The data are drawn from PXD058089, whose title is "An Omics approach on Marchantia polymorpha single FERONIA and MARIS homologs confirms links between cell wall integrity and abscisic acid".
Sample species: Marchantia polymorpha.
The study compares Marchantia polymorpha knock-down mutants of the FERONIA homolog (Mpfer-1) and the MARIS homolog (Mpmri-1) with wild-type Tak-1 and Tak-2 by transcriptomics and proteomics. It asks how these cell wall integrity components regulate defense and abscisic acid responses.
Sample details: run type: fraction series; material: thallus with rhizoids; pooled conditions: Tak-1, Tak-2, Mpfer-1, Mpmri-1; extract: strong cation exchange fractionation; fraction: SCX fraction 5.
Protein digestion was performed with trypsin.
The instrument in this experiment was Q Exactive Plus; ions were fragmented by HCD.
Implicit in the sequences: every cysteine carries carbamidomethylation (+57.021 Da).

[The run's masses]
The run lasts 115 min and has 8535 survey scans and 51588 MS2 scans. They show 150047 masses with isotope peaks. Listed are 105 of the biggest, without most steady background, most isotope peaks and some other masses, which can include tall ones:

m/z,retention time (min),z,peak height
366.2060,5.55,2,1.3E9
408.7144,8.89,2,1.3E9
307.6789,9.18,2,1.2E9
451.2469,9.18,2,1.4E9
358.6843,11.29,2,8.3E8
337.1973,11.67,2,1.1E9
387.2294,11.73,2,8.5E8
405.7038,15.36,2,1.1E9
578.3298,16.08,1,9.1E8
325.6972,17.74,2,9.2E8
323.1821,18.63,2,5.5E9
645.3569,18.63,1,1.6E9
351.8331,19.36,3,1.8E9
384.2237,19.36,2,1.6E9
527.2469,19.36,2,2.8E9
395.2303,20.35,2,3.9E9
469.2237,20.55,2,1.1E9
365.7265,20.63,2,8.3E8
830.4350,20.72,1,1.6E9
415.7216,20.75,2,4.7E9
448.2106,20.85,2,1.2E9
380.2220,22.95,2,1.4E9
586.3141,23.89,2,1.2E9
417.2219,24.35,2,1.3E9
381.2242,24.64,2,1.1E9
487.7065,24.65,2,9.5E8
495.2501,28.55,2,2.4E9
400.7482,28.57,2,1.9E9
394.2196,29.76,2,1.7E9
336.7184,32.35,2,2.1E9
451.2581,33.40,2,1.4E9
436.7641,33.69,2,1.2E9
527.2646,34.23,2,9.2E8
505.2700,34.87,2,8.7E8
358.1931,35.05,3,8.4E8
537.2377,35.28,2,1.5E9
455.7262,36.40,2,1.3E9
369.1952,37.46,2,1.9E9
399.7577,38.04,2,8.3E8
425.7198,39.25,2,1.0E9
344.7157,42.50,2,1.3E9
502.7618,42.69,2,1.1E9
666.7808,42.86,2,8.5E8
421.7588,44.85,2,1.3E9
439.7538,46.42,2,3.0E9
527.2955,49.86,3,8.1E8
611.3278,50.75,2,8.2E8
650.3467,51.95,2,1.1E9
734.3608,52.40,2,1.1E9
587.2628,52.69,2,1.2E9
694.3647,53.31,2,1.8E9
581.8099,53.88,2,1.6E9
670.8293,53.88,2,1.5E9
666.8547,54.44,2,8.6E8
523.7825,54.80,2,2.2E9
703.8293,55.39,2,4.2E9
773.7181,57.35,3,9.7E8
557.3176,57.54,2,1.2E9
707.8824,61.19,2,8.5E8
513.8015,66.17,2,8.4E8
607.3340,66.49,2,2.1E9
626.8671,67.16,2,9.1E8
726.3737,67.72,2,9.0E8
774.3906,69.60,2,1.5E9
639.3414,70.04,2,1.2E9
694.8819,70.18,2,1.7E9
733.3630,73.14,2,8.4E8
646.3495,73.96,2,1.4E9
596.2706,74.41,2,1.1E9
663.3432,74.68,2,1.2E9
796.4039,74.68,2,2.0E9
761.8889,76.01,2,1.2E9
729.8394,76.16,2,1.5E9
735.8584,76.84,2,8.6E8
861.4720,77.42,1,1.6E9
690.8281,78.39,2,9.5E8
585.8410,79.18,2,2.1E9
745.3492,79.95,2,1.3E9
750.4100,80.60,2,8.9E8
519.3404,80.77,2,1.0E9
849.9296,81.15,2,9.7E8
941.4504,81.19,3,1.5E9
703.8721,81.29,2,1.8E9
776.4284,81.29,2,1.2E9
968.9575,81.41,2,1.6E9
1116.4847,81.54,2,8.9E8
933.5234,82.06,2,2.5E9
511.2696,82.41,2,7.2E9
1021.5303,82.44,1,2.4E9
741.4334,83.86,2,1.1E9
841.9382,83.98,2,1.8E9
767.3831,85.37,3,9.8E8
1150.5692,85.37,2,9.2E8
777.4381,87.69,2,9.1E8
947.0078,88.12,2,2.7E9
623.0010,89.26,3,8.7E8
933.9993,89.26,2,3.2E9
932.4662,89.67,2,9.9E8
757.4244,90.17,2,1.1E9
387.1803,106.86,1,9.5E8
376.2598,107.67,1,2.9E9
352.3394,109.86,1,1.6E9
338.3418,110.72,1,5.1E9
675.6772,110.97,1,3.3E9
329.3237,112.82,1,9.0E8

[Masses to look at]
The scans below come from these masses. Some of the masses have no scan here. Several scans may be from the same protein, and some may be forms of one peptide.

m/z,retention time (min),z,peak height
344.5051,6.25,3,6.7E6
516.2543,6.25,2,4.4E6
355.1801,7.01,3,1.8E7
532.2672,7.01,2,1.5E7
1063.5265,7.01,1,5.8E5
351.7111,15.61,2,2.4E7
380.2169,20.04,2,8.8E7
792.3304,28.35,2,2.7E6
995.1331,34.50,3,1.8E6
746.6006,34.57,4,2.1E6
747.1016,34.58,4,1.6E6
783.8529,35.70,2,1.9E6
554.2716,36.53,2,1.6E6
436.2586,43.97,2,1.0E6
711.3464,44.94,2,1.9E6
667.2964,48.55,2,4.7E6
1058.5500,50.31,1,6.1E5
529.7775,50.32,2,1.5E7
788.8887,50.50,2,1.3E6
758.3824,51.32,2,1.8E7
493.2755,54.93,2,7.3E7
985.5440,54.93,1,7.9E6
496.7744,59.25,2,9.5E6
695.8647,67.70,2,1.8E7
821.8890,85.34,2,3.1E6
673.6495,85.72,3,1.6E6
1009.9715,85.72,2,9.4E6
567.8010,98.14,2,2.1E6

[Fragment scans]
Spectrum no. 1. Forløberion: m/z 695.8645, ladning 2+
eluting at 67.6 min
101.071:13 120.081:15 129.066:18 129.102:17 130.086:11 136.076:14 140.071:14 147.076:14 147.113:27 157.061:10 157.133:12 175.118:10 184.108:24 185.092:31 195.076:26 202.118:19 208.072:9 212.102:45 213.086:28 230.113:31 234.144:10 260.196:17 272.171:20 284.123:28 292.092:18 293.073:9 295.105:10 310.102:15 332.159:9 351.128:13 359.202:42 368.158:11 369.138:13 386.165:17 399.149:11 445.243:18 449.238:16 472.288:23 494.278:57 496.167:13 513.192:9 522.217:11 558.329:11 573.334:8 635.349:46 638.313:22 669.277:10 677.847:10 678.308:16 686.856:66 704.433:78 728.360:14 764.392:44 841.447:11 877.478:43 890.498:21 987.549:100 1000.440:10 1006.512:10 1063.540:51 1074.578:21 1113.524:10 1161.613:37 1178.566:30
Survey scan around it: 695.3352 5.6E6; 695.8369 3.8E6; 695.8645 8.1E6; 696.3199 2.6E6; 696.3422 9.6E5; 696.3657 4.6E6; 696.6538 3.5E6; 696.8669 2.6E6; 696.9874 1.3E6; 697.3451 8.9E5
Possible peptides: {"QTSSPGEPSFLIK": "99%"}
Protein: Serine protease EDA2 (AXG93_685s1100, A0A176WHN4)
Interpreted peaks: y1 147.113, y2 260.196, y6 704.433, y8 890.498, y9 987.549, y9++ 494.278, y10 1074.578, y11 1161.613, b2 230.113, y1-H2O 129.102, y1-NH3 130.086, b2-H2O 212.102, b2-NH3 213.086, b4-H2O 386.165, b7-H2O 669.277, b10-H2O 1000.440, b11-H2O 1113.524, a1 101.071, a2 202.118, precursor-H2O++ 686.856, internal SP 185.092, internal PGE 284.123, internal PSF 332.159, internal PSFL 445.243, internal PSFLI 558.329, F immonium 120.081
Probable co-eluting peptide: NPDGELEYLSPR [z=2] - y1 175.118, y2 272.171, y3 359.202, y4 472.288, b5 513.192, y5 635.349, y6 764.392, y7 877.478, y8 1006.512, y9 1063.540, y10 1178.566

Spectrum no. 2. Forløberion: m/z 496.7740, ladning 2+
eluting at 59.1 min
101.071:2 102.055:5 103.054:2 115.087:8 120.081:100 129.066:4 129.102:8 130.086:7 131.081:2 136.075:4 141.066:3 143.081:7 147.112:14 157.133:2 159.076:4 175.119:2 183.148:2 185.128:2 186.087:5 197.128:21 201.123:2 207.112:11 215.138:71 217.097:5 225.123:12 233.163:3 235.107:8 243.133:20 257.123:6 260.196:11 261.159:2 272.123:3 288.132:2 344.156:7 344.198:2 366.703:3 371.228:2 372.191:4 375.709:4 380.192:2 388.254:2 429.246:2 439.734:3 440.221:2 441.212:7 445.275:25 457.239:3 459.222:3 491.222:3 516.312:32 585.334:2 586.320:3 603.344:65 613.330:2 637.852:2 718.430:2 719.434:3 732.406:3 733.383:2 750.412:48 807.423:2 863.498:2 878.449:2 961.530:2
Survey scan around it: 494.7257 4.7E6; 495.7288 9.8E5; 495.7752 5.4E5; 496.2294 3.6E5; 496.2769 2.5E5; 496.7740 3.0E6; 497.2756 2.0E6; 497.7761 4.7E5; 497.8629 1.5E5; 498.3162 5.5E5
Possible peptides: {"ELFSAGQLK": "99%"}
Protein: Serine protease EDA2 (AXG93_685s1100, A0A176WHN4)
Interpreted peaks: y1 147.112, y2 260.196, y3 388.254, y4 445.275, y5 516.312, y6 603.344, y7 750.412, y7++ 375.709, y8 863.498, b2 243.133, y1-H2O 129.102, y1-NH3 130.086, y3-NH3 371.228, y6-H2O 585.334, y6-NH3 586.320, y7-H2O 732.406, y7-NH3 733.383, y7-H2O++ 366.703, b2-H2O 225.123, b3-H2O 372.191, b4-H2O 459.222, a1 102.055, a2 215.138, internal AG 129.066, internal SA-CO 131.081, internal SA-H2O 141.066, internal SA 159.076, internal GQ 186.087, internal FS-CO 207.112, internal FS-H2O 217.097, internal LF-CO 233.163, internal FS 235.107, internal AGQ 257.123, internal LF 261.159, internal SAGQ 344.156, Q immonium 101.071, F immonium 120.081

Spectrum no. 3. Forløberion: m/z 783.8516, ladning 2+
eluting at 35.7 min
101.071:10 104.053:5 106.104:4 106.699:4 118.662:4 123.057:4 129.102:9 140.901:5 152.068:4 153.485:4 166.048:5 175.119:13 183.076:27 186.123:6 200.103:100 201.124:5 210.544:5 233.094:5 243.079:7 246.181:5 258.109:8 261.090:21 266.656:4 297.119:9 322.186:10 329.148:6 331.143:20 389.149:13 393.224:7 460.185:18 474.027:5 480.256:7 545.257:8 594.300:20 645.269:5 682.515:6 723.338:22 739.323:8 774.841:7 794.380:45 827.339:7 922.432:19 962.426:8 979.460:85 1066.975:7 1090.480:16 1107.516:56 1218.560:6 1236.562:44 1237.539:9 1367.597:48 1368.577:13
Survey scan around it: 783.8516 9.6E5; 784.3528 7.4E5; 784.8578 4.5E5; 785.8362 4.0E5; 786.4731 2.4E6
Possible peptides: {"AQMEQGQAENSAFR": "99%"}
Protein: CRAL-TRIO domain-containing protein (AXG93_115s1770, A0A176W8J9)
Interpreted peaks: y1 175.119, y2 322.186, y3 393.224, y4 480.256, y5 594.300, y6 723.338, y7 794.380, y8 922.432, y9 979.460, y10 1107.516, y11 1236.562, y12 1367.597, b2 200.103, b3 331.143, b4 460.185, b6 645.269, y9-NH3 962.426, y10-NH3 1090.480, y10-H2O++ 545.257, y11-H2O 1218.560, y13-H2O++ 739.323, b2-NH3 183.076, b8-NH3 827.339, precursor-H2O++ 774.841, internal ME-CO 233.094, internal ME-H2O 243.079, internal EQ 258.109, internal ME 261.090, internal QME 389.149, Q immonium 101.071, M immonium 104.053

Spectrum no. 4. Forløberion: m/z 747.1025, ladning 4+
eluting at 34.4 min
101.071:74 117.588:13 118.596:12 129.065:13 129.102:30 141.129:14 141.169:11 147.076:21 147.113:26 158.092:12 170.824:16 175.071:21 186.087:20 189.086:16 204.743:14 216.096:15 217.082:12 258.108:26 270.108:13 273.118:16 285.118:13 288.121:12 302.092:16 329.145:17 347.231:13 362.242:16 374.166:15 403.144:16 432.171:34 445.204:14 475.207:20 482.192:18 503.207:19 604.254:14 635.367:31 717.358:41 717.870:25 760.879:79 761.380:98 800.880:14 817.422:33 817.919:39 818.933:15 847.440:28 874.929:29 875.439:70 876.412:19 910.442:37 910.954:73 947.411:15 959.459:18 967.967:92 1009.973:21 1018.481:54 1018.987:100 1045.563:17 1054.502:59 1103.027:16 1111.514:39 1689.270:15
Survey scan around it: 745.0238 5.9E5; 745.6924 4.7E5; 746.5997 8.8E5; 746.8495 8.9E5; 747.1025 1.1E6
Possible peptides: {"SSQEATSANATDADISGQSGKEPDSSVSKK selected as M+3": "98%"}
Protein: Btz domain-containing protein (AXG93_4225s1220, A0A176WRT0)
Interpreted peaks: y1 147.113, y3 362.242, y6 635.367, y8 847.440, y14++ 717.358, y15++ 760.879, y16++ 817.422, y17++ 874.929, y18++ 910.442, y19++ 967.967, y20++ 1018.481, b2 175.071, b4 432.171, b5 503.207, b6 604.254, b10 947.411, y1-H2O 129.102, y9-NH3 959.459, y20-NH3++ 1009.973, b3-H2O 285.118, a2 147.076, internal ATD-H2O 270.108, internal SAN 273.118, internal ATD 288.121, internal QEA 329.145, internal TSAN 374.166, internal TDAD 403.144, Q immonium 101.071, y15++ 13C 761.380, y16++ 13C 817.919, y20++ 13C 1018.987

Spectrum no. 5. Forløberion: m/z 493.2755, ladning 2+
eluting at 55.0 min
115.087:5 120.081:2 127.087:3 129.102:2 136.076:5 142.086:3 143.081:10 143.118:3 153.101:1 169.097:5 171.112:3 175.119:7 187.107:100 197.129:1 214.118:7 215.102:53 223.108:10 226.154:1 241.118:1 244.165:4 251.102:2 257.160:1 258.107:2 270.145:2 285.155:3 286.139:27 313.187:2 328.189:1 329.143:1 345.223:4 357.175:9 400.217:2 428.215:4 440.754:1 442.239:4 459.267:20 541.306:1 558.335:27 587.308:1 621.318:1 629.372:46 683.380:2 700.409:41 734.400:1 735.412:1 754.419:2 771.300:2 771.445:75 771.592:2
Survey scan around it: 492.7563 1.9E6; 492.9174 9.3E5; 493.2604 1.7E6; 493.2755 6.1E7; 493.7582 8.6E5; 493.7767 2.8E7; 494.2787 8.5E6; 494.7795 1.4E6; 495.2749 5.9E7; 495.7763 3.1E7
Possible peptides: {"DVAAAVNGLR": "99%"}
Protein: ABC transporter domain-containing protein (AXG93_638s1440, A0A176W6Z8)
Interpreted peaks: y1 175.119, y3 345.223, y4 459.267, y5 558.335, y6 629.372, y7 700.409, y8 771.445, b2 215.102, b3 286.139, b4 357.175, b5 428.215, y4-NH3 442.239, y5-NH3 541.306, y7-NH3 683.380, y8-NH3 754.419, a2 187.107, a5 400.217, internal AA-CO 115.087, internal AA 143.081, internal VA-CO 143.118, internal VA 171.112, internal VN 214.118, internal AVN 285.155, internal VAAA 313.187

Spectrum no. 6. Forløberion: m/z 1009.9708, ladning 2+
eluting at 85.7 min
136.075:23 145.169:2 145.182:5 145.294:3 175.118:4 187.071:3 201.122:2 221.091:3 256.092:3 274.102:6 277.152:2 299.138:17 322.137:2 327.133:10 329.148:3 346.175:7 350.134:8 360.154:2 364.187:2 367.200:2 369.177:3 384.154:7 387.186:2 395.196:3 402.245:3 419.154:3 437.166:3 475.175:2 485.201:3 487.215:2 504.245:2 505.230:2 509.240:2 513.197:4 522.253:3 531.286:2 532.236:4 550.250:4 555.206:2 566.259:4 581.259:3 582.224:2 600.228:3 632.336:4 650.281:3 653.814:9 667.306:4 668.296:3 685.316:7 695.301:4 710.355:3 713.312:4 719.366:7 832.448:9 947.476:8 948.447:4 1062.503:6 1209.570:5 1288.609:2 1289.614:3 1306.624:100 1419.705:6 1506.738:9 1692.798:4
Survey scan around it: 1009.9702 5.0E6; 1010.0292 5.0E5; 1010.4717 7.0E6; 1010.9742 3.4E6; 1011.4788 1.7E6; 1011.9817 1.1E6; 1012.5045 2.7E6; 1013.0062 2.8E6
Possible peptides: {"YYGESLPFDDLSTENLR": "99%"}
Protein: Serine protease EDA2 (AXG93_685s1100, A0A176WHN4)
Interpreted peaks: y1 175.118, y3 402.245, y4 531.286, y5 632.336, y6 719.366, y7 832.448, y8 947.476, y9 1062.503, y10 1209.570, y11 1306.624, y11++ 653.814, y12 1419.705, y12++ 710.355, y13 1506.738, y15 1692.798, b2 327.133, b3 384.154, b4 513.197, b5 600.228, b6 713.312, y11-H2O 1288.609, b6-H2O 695.301, a2 299.138, a4 485.201, a6 685.316, internal GE 187.071, internal SL 201.122, internal YG 221.091, internal GES-H2O 256.092, internal GES 274.102, internal YGE 350.134, internal PFD 360.154, internal GESL 387.186, internal YGES 437.166, Y immonium 136.075, y11-H2O 13C 1289.614

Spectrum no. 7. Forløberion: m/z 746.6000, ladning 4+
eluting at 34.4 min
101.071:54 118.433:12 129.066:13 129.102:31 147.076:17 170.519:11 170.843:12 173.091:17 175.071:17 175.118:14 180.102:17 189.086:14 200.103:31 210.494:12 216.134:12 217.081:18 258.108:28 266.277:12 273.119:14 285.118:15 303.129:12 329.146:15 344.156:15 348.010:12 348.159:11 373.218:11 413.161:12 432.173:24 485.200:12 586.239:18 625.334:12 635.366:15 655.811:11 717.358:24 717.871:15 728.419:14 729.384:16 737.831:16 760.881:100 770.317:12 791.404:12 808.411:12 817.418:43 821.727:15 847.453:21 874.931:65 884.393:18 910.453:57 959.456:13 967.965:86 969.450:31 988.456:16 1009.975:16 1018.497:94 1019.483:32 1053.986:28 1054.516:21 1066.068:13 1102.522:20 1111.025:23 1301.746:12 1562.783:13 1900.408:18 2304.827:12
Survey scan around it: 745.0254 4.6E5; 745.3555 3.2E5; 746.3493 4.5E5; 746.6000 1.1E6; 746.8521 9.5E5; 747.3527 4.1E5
Possible peptides: {"SSQEATSANATDADISGQSGKEPDSSVSKK selected as M+1": "90%"}
Protein: Btz domain-containing protein (AXG93_4225s1220, A0A176WRT0)
Interpreted peaks: y6 635.366, y8 847.453, y14++ 717.358, y15++ 760.881, y16++ 817.418, y17++ 874.931, y18++ 910.453, y19++ 967.965, y20++ 1018.497, y22++ 1111.025, b2 175.071, b3 303.129, b4 432.173, y1-H2O 129.102, y9-NH3 959.456, y16-H2O++ 808.411, y20-NH3++ 1009.975, y22-NH3++ 1102.522, b3-H2O 285.118, b5-H2O 485.200, b6-H2O 586.239, a2 147.076, internal AT 173.091, internal TS 189.086, internal SK 216.134, internal TD 217.081, internal QE 258.108, internal SAN 273.119, internal QEA 329.146, internal SANA 344.156, Q immonium 101.071

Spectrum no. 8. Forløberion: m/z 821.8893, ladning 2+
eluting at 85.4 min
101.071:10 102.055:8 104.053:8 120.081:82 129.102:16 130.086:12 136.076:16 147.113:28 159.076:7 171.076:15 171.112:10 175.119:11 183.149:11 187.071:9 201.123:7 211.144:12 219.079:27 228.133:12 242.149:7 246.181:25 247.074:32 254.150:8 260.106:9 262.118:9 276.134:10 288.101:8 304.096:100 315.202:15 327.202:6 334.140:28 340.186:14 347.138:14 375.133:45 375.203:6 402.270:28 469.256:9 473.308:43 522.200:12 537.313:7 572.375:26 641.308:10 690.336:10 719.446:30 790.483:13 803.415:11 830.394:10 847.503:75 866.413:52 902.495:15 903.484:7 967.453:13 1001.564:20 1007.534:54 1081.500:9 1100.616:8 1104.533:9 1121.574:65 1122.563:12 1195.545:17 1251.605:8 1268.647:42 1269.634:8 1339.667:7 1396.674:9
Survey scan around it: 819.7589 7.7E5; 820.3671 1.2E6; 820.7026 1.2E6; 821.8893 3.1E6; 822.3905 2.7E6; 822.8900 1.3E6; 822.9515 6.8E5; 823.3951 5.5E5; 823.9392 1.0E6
Possible peptides: {"DMGAFNCGAFVAGVVK": "99%"}
Protein: Trafficking protein particle complex subunit (AXG93_4225s1190, A0A176WU32)
Interpreted peaks: y1 147.113, y2 246.181, y4 402.270, y5 473.308, y6 572.375, y7 719.446, y8 790.483, y9 847.503, y10 1007.534, y11 1121.574, y12 1268.647, b2 247.074, b3 304.096, b4 375.133, b5 522.200, y1-H2O 129.102, y1-NH3 130.086, y14-NH3++ 690.336, a2 219.079, a4 347.138, internal VA 171.112, internal VAG 228.133, internal MGA 260.106, internal FN 262.118, internal GAF 276.134, internal VAGV 327.202, internal GAFV 375.203, M immonium 104.053, F immonium 120.081

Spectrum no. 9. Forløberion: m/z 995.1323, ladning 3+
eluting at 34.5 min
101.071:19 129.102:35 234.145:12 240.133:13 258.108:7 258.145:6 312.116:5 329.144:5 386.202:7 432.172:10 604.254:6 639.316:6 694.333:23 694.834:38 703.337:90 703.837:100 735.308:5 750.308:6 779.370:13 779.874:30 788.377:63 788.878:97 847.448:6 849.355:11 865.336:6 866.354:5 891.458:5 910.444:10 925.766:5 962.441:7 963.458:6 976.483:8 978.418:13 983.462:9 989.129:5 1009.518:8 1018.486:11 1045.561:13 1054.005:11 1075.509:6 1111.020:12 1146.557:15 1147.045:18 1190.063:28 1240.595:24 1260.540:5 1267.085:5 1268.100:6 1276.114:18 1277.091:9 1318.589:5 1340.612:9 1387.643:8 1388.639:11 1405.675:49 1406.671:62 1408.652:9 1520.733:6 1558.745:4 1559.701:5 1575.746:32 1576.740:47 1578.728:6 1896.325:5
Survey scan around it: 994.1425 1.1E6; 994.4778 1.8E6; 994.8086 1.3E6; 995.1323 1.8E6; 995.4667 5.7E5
Possible peptides: {"SSQEATSANATDADISGQSGKEPDSSVSKK selected as M+1": "90%"}
Protein: Btz domain-containing protein (AXG93_4225s1220, A0A176WRT0)
Interpreted peaks: y8 847.448, y9 976.483, y15 1520.733, y18++ 910.444, y20++ 1018.486, y21++ 1054.005, y22++ 1111.020, y23++ 1146.557, y24++ 1190.063, y25++ 1240.595, y26++ 1276.114, y27++ 1340.612, b4 432.172, b6 604.254, y1-H2O 129.102, y26-H2O++ 1267.085, precursor-NH3+++ 989.129, Q immonium 101.071

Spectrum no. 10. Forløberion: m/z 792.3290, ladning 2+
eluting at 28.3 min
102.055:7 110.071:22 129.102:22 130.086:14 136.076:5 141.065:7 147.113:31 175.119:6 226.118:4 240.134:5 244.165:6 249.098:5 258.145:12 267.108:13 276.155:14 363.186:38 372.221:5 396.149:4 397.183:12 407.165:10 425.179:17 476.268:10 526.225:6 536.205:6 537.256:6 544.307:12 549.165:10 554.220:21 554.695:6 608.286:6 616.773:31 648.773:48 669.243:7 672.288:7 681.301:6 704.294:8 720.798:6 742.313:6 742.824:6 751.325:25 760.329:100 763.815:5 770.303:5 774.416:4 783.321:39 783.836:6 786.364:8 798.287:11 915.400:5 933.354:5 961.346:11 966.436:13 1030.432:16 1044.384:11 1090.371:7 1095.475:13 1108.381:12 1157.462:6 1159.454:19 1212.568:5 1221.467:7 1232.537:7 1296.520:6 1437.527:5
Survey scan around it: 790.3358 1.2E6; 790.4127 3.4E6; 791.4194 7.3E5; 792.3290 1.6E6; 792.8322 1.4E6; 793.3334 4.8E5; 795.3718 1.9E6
Possible peptides: {"GTEHEDEYM[Oxidation]ISEK": "99%"}
Protein: Trafficking protein particle complex subunit (AXG93_4225s1190, A0A176WU32)
Interpreted peaks: y1 147.113, y2 276.155, y3 363.186, y4 476.268, y6 786.364, y7 915.400, y8 1030.432, y10 1296.520, y10++ 648.773, y12++ 763.815, b4 425.179, b5 554.220, b6 669.243, b7 798.287, b8 961.346, b9 1108.381, b9++ 554.695, b10 1221.467, b12 1437.527, y1-H2O 129.102, y1-NH3 130.086, y2-H2O 258.145, y8-CH4SO 966.436, y9-CH4SO 1095.475, y10-CH4SO 1232.537, y10-CH4SO++ 616.773, y11-H2O++ 704.294, b2-H2O 141.065, b4-H2O 407.165, b5-H2O 536.205, b9-CH4SO 1044.384, b9-H2O 1090.371, b10-CH4SO 1157.462, a4 397.183, a5 526.225, a8 933.354, precursor-CH4SO++ 760.329, precursor-H2O++ 783.321, internal EH-H2O 249.098, internal EH 267.108, internal EHE 396.149, E immonium 102.055, H immonium 110.071, Y immonium 136.076

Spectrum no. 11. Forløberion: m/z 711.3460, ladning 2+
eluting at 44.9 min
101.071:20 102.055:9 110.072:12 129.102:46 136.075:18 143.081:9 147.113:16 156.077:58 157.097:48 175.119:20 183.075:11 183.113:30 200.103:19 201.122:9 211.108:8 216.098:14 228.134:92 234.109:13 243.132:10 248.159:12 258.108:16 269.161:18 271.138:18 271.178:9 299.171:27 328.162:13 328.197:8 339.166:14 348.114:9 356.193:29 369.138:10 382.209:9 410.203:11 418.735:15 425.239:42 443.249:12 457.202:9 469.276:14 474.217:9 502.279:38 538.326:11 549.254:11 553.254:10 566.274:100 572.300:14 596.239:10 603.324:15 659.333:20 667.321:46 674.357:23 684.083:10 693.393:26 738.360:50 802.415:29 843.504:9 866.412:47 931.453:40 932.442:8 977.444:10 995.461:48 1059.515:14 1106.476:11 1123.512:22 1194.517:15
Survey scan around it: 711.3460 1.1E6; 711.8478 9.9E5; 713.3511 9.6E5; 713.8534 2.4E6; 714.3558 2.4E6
Possible peptides: {"GVAAQEQATPFM[Oxidation]R": "99%"}
Protein: Btz domain-containing protein (AXG93_4225s1220, A0A176WRT0)
Interpreted peaks: y1 175.119, y4 566.274, y5 667.321, y6 738.360, y7 866.412, y8 995.461, y9 1123.512, b2 157.097, b3 228.134, b4 299.171, y4-CH4SO 502.279, y5-CH4SO 603.324, y6-CH4SO 674.357, y7-CH4SO 802.415, y8-H2O 977.444, y9-CH4SO 1059.515, y9-H2O++ 553.254, b5-NH3 410.203, a2 129.102, a4 271.178, internal AA 143.081, internal AQ 200.103, internal QE 258.108, internal AAQ 271.138, internal AQEQ 457.202, Q immonium 101.071, E immonium 102.055

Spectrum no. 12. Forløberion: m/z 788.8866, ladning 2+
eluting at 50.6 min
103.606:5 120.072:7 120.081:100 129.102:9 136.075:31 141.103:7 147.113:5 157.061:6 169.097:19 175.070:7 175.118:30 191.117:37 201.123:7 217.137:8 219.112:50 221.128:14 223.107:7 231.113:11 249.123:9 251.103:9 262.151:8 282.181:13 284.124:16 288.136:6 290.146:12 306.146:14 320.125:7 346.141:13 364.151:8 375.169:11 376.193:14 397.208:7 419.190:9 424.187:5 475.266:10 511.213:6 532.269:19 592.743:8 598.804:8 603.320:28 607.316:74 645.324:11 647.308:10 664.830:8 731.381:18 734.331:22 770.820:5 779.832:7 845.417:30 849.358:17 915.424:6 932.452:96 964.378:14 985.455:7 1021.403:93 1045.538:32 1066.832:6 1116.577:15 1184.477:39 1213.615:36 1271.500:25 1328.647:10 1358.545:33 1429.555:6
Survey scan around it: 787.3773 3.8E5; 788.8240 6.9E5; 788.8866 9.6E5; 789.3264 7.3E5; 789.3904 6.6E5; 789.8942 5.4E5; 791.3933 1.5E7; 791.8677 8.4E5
Possible peptides: {"FTDPALSNQGAVNSR": "99%"}
Protein: non-specific serine/threonine protein kinase (AXG93_1712s1300, A0A176W0C2)
Interpreted peaks: y1 175.118, y2 262.151, y3 376.193, y4 475.266, y6 603.320, y7 731.381, y8 845.417, y9 932.452, y10 1045.538, y11 1116.577, y12 1213.615, y12++ 607.316, y13 1328.647, y13++ 664.830, b2 249.123, b3 364.151, b6 645.324, y9-NH3 915.424, y12-NH3++ 598.804, b2-H2O 231.113, b3-H2O 346.141, a2 221.128, internal PA-CO 141.103, internal PA 169.097, internal LS 201.123, internal PAL 282.181, internal DPA 284.124, internal DPAL 397.208, F immonium 120.081
Probable co-eluting peptide: FASSYGDDSDLEDR [z=2] - b2 219.112, y2 290.146, b3 306.146, y3 419.190, y4 532.269, y6 734.331, y7 849.358, y8 964.378, y9 1021.403, y11 1271.500

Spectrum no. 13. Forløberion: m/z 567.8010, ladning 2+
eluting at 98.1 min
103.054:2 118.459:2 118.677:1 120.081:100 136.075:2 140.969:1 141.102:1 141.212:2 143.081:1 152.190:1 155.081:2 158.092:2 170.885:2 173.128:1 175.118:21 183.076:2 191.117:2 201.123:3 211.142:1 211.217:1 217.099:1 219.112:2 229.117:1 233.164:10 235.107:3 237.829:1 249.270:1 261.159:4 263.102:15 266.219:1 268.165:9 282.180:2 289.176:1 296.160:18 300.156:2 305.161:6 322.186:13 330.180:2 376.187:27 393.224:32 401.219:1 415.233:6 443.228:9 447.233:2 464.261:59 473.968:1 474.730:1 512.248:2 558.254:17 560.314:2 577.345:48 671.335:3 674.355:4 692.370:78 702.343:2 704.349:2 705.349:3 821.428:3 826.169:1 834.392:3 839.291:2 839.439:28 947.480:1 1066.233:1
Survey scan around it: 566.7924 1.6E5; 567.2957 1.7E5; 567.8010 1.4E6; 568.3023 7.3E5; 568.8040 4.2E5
Possible peptides: {"[Gln->pyro-Glu]-QALFDLAAFR": "99%"}
Protein: Serine protease EDA2 (AXG93_685s1100, A0A176WHN4)
Interpreted peaks: y1 175.118, y2 322.186, y3 393.224, y4 464.261, y5 577.345, y5++ 289.176, y6 692.370, y7 839.439, b2 183.076, b3 296.160, b4 443.228, b5 558.254, b6 671.335, y1-NH3 158.092, y2-NH3 305.161, y4-NH3 447.233, y5-NH3 560.314, y6-H2O 674.355, y7-H2O 821.428, a2 155.081, a3 268.165, a4 415.233, internal AA 143.081, internal AF-CO 191.117, internal DL-CO 201.123, internal AF 219.112, internal DL 229.117, internal LF-CO 233.164, internal FD-CO 235.107, internal LF 261.159, internal FD 263.102, internal DLA 300.156, internal LFD 376.187, F immonium 120.081

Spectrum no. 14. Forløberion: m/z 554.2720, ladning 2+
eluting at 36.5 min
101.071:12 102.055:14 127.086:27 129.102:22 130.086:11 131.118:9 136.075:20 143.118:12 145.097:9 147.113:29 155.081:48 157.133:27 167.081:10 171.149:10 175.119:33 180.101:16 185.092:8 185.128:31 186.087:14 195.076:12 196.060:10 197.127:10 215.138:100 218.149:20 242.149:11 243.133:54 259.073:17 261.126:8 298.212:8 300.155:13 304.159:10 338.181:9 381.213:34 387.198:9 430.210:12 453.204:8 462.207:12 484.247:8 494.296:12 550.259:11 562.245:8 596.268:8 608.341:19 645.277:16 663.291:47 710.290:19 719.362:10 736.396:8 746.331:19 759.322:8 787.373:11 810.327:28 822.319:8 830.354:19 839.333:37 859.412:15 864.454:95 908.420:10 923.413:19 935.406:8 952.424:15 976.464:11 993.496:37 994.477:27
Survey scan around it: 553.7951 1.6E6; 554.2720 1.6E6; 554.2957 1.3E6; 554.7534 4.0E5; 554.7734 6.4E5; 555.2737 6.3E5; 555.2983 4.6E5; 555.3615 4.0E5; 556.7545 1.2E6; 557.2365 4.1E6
Possible peptides: {"LALM[Oxidation]TEEER": "99%"}
Protein: tRNA (guanine(9)-N(1))-methyltransferase (AXG93_1962s1330, A0A176WGK1)
Interpreted peaks: y1 175.119, y2 304.159, y4 562.245, y5 663.291, y6 810.327, y7 923.413, y7++ 462.207, b2 185.128, b3 298.212, y5-H2O 645.277, y6-CH4SO 746.331, y7-CH4SO 859.412, y7-CH4SO++ 430.210, y7-H2O++ 453.204, a2 157.133, E immonium 102.055

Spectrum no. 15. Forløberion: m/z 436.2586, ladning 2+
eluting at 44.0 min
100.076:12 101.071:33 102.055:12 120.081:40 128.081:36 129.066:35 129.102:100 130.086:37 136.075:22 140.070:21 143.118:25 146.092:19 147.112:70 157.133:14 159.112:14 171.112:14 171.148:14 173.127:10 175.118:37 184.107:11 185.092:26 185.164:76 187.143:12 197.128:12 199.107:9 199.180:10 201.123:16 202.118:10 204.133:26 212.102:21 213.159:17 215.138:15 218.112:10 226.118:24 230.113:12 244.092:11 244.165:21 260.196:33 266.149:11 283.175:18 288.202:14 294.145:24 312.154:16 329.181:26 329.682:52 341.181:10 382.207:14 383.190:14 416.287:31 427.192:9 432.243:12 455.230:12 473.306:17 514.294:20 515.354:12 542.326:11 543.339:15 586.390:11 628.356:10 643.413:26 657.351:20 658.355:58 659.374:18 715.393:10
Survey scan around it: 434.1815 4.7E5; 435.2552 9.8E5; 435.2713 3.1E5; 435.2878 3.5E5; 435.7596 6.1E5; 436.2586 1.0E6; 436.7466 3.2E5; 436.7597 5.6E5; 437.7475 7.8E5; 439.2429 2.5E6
Possible peptides: unassigned

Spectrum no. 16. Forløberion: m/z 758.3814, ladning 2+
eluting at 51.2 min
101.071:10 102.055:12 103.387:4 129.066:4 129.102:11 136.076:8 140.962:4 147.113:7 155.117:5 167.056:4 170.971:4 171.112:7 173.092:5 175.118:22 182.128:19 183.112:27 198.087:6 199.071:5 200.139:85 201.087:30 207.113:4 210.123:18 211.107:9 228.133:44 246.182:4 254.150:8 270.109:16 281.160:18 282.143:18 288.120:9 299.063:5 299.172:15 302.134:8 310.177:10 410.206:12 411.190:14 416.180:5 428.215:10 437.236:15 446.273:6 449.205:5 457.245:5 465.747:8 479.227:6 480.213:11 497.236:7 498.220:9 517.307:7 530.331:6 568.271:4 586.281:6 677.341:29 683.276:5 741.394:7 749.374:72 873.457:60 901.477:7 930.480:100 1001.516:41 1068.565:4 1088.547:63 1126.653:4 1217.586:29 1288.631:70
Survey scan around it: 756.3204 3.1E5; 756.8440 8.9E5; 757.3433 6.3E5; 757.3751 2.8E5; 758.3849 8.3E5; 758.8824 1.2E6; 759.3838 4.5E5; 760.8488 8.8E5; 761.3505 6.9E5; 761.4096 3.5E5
Possible peptides: {"QVAESAGPVCASALR": "99%"}
Protein: Serine protease EDA2 (AXG93_685s1100, A0A176WHN4)
Interpreted peaks: y1 175.118, y4 446.273, y5 517.307, y6 677.341, y8 873.457, y8++ 437.236, y9 930.480, y9++ 465.747, y10 1001.516, y11 1088.547, y12 1217.586, y13 1288.631, b2 228.133, b3 299.172, b4 428.215, b6 586.281, b2-H2O 210.123, b2-NH3 211.107, b3-H2O 281.160, b3-NH3 282.143, b4-H2O 410.206, b4-NH3 411.190, b5-H2O 497.236, b5-NH3 498.220, b6-H2O 568.271, a1 101.071, a2 200.139, precursor-H2O++ 749.374, internal AG 129.066, internal VA 171.112, internal AE-CO 173.092, internal AE 201.087, internal GPV 254.150, internal AES-H2O 270.109, internal AES 288.120, E immonium 102.055

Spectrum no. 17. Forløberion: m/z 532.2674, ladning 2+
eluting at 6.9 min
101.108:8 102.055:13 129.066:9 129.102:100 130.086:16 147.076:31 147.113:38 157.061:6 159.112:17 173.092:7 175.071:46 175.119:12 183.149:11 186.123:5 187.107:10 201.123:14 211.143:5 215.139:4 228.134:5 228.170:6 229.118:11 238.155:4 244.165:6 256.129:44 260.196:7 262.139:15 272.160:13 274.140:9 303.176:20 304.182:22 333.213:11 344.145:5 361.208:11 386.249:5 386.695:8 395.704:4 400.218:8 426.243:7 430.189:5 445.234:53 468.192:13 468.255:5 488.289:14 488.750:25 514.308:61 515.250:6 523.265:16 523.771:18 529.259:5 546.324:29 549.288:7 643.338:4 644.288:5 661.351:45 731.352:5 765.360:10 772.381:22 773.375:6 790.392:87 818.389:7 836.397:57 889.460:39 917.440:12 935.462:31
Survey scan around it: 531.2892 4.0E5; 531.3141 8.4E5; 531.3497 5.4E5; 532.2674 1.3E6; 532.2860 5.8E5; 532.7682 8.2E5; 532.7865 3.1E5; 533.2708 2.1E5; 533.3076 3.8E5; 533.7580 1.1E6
Possible peptides: {"SSVEDGKVDK": "99%"}
Protein: tRNA (guanine(9)-N(1))-methyltransferase (AXG93_1962s1330, A0A176WGK1)
Interpreted peaks: y1 147.113, y2 262.139, y3 361.208, y5 546.324, y6 661.351, y7 790.392, y7++ 395.704, y8 889.460, y8++ 445.234, y9++ 488.750, b2 175.071, b3 274.140, y1-H2O 129.102, y1-NH3 130.086, y6-H2O 643.338, y7-H2O 772.381, y7-H2O++ 386.695, b2-H2O 157.061, b3-H2O 256.129, a2 147.076, precursor-H2O++ 523.265, internal SV-CO 159.112, internal GK 186.123, internal SV 187.107, internal VE-CO 201.123, internal KV 228.170, internal VE 229.118, internal VED 344.145, internal DGKV 400.218, internal EDGK 430.189, K immonium 101.108, E immonium 102.055, precursor-H2O++ 13C 523.771

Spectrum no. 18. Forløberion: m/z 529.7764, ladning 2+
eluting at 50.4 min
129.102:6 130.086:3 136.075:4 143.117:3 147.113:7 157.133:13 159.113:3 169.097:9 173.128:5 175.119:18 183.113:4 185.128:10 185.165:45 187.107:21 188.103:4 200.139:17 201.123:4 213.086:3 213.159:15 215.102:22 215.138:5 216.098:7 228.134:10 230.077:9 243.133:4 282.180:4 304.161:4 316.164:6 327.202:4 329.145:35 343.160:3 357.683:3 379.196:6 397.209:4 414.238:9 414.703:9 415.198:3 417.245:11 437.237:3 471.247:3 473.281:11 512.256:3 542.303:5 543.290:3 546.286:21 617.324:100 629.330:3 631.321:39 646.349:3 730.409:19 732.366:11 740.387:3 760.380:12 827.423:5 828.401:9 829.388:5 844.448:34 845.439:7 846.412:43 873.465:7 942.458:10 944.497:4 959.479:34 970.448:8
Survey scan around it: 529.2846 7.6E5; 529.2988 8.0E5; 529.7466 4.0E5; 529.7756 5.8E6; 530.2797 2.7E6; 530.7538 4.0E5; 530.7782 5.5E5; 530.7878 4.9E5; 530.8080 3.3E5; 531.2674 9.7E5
Possible peptides: {"VDNIAELER": "99%"}
Protein: Trafficking protein particle complex subunit (AXG93_4225s1190, A0A176WU32)
Interpreted peaks: y1 175.119, y2 304.161, y3 417.245, y4 546.286, y5 617.324, y6 730.409, y7 844.448, y8 959.479, b2 215.102, b3 329.145, y7-NH3 827.423, y8-NH3 942.458, a2 187.107, internal IA-CO 157.133, internal IA 185.128, internal NI-CO 200.139, internal EL-CO 215.138, internal NI 228.134, internal DN 230.077, internal EL 243.133, internal DNI 343.160

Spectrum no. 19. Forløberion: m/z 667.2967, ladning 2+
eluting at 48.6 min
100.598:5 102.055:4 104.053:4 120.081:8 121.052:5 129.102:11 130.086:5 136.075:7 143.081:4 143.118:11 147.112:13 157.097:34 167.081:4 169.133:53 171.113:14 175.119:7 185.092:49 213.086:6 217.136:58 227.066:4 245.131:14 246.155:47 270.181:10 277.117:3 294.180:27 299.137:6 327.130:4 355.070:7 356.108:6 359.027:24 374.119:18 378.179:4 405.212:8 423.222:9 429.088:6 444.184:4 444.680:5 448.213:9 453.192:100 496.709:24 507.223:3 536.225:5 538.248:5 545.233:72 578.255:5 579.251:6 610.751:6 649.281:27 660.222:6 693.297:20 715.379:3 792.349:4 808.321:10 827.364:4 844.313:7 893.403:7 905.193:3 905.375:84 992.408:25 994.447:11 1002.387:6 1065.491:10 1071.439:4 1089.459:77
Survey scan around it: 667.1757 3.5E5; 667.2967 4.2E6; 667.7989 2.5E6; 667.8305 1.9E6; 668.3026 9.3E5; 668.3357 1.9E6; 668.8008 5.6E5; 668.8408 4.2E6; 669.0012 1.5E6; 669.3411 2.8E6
Possible peptides: {"LMPSPDNMSDAR": "99%"}
Protein: rhamnogalacturonan endolyase (AXG93_731s1120, A0A176VNS9)
Interpreted peaks: y1 175.119, y2 246.155, y4 448.213, y5 579.251, y6 693.297, y7 808.321, y8 905.375, y8++ 453.192, y9 992.408, y9++ 496.709, y10 1089.459, y10++ 545.233, y11++ 610.751, b2 245.131, y8-H2O++ 444.184, y8-NH3++ 444.680, y10-H2O 1071.439, y10-H2O++ 536.225, a2 217.136, internal PS-CO 157.097, internal PS-H2O 167.081, internal PS 185.092, internal PD 213.086, internal PDN 327.130, M immonium 104.053

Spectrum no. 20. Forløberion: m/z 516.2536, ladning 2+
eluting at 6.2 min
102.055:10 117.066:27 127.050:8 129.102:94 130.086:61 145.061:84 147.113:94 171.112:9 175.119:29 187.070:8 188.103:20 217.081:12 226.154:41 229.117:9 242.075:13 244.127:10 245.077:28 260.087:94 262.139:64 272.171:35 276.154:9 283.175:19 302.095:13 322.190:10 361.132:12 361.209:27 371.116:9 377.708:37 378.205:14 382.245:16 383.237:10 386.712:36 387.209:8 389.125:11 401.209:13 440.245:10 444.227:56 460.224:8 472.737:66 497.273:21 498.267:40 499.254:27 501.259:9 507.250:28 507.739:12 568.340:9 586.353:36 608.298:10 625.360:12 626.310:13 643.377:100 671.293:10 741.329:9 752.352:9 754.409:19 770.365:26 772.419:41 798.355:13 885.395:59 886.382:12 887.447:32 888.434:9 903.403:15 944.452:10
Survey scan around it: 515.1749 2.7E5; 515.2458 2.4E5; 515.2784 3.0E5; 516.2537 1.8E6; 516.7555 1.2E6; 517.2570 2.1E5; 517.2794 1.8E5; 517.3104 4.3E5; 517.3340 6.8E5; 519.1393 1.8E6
Possible peptides: {"SGDEGPKVDK": "99%"}
Protein: tRNA (guanine(9)-N(1))-methyltransferase (AXG93_1962s1330, A0A176WGK1)
Interpreted peaks: y1 147.113, y2 262.139, y3 361.209, y5 586.353, y6 643.377, y6++ 322.190, y7 772.419, y7++ 386.712, y8 887.447, y8++ 444.227, y9++ 472.737, b2 145.061, b3 260.087, b4 389.125, b7 671.293, b8 770.365, b9 885.395, y1-H2O 129.102, y1-NH3 130.086, y2-H2O 244.127, y5-H2O 568.340, y6-H2O 625.360, y7-H2O 754.409, y7-H2O++ 377.708, y7-NH3++ 378.205, b2-H2O 127.050, b3-H2O 242.075, b4-H2O 371.116, b8-H2O 752.352, a2 117.066, a4 361.132, precursor-H2O++ 507.250, precursor-NH3++ 507.739, internal EG 187.070, internal DE-CO 217.081, internal PK 226.154, internal DE 245.077, internal GPK 283.175, internal GDE 302.095, internal GPKV 382.245, E immonium 102.055

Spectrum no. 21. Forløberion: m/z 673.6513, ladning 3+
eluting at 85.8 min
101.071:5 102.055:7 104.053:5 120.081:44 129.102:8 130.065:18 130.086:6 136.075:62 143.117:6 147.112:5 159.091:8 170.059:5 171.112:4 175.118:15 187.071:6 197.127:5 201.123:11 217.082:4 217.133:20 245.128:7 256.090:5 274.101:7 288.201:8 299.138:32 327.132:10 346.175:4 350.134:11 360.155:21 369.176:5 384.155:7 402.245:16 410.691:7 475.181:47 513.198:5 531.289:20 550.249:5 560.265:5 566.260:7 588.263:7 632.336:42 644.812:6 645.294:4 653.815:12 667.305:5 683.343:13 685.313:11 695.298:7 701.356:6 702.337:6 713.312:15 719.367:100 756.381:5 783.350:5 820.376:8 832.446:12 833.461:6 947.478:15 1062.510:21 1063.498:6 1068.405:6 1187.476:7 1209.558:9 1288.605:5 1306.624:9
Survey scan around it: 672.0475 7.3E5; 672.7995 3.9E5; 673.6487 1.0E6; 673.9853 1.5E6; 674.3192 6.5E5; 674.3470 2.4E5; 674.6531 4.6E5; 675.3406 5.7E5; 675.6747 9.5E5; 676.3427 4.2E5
Same neutral mass as scan 6, in a different charge state and at about the same time. Recurring here: that scan's y4, y5, y6, y7, y8, y9, y11 and y11++.
Possible peptides: {"YYGESLPFDDLSTENLR": "99%"}
Protein: Serine protease EDA2 (AXG93_685s1100, A0A176WHN4)
Interpreted peaks: y1 175.118, y2 288.201, y3 402.245, y4 531.289, y5 632.336, y6 719.367, y7 832.446, y8 947.478, y9 1062.510, y11 1306.624, y11++ 653.815, b2 327.132, b3 384.155, b4 513.198, b6 713.312, b10 1187.476, y6-H2O 701.356, y6-NH3 702.337, y11-H2O 1288.605, y11-H2O++ 644.812, b6-H2O 695.298, a2 299.138, a6 685.313, internal GE 187.071, internal SL 201.123, internal ES 217.082, internal PF-CO 217.133, internal PF 245.128, internal GES-H2O 256.090, internal GES 274.101, internal YGE 350.134, internal PFD 360.155, internal PFDD 475.181, internal PFDDL 588.263, E immonium 102.055, F immonium 120.081, Y immonium 136.075

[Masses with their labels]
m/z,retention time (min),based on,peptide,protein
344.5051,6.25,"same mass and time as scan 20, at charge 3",SGDEGPKVDK,tRNA (guanine(9)-N(1))-methyltransferase (A0A176WGK1)
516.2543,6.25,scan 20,SGDEGPKVDK,tRNA (guanine(9)-N(1))-methyltransferase (A0A176WGK1)
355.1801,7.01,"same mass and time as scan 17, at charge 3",SSVEDGKVDK,tRNA (guanine(9)-N(1))-methyltransferase (A0A176WGK1)
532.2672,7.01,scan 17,SSVEDGKVDK,tRNA (guanine(9)-N(1))-methyltransferase (A0A176WGK1)
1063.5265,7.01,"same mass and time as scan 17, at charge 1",SSVEDGKVDK,tRNA (guanine(9)-N(1))-methyltransferase (A0A176WGK1)
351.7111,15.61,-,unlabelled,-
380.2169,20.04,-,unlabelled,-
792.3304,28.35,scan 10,GTEHEDEYM[Oxidation]ISEK,Trafficking protein particle complex subunit (A0A176WU32)
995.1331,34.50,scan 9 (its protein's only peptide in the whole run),SSQEATSANATDADISGQSGKEPDSSVSKK selected as M+1,Btz domain-containing protein (A0A176WRT0) (rests on one peptide)
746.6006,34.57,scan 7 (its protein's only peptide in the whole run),SSQEATSANATDADISGQSGKEPDSSVSKK selected as M+1,Btz domain-containing protein (A0A176WRT0) (rests on one peptide)
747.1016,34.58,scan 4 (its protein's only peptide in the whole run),SSQEATSANATDADISGQSGKEPDSSVSKK selected as M+3,Btz domain-containing protein (A0A176WRT0) (rests on one peptide)
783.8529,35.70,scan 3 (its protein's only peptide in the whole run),AQMEQGQAENSAFR,CRAL-TRIO domain-containing protein (A0A176W8J9) (rests on one peptide)
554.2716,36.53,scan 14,LALM[Oxidation]TEEER,tRNA (guanine(9)-N(1))-methyltransferase (A0A176WGK1)
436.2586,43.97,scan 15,unlabelled,-
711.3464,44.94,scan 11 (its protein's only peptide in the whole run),GVAAQEQATPFM[Oxidation]R,Btz domain-containing protein (A0A176WRT0) (rests on one peptide)
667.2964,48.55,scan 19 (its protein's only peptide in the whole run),LMPSPDNMSDAR,rhamnogalacturonan endolyase (A0A176VNS9) (rests on one peptide)
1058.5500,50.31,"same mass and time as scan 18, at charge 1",VDNIAELER,Trafficking protein particle complex subunit (A0A176WU32)
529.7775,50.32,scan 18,VDNIAELER,Trafficking protein particle complex subunit (A0A176WU32)
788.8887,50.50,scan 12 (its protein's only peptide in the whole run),FTDPALSNQGAVNSR,non-specific serine/threonine protein kinase (A0A176W0C2) (rests on one peptide)
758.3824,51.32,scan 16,QVAESAGPVCASALR,Serine protease EDA2 (A0A176WHN4)
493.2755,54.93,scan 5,DVAAAVNGLR,ABC transporter domain-containing protein (A0A176W6Z8)
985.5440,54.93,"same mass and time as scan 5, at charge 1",DVAAAVNGLR,ABC transporter domain-containing protein (A0A176W6Z8)
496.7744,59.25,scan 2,ELFSAGQLK,Serine protease EDA2 (A0A176WHN4)
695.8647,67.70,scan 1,QTSSPGEPSFLIK,Serine protease EDA2 (A0A176WHN4)
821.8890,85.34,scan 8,DMGAFNCGAFVAGVVK,Trafficking protein particle complex subunit (A0A176WU32)
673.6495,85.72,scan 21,YYGESLPFDDLSTENLR,Serine protease EDA2 (A0A176WHN4)
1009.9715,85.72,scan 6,YYGESLPFDDLSTENLR,Serine protease EDA2 (A0A176WHN4)
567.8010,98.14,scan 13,[Gln->pyro-Glu]-QALFDLAAFR,Serine protease EDA2 (A0A176WHN4)

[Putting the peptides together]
- Scans 1, 2, 6, 13, 16 and 21: 5 peptides of Serine protease EDA2 (AXG93_685s1100, A0A176WHN4). These scans cover residues 147-163, 169-178, 243-257, 276-284 and 443-455 of its 513 residues.
- Scans 4, 7, 9 and 11: 2 peptides of Btz domain-containing protein (AXG93_4225s1220, A0A176WRT0). These scans cover residues 534-563 and 710-722 of its 1176 residues.
- Scans 8, 10 and 18: 3 peptides of Trafficking protein particle complex subunit (AXG93_4225s1190, A0A176WU32). These scans cover residues 45-53, 83-95 and 108-123 of its 168 residues.
- Scans 14, 17 and 20: 3 peptides of tRNA (guanine(9)-N(1))-methyltransferase (AXG93_1962s1330, A0A176WGK1). These scans cover residues 57-76 and 149-157 of its 383 residues.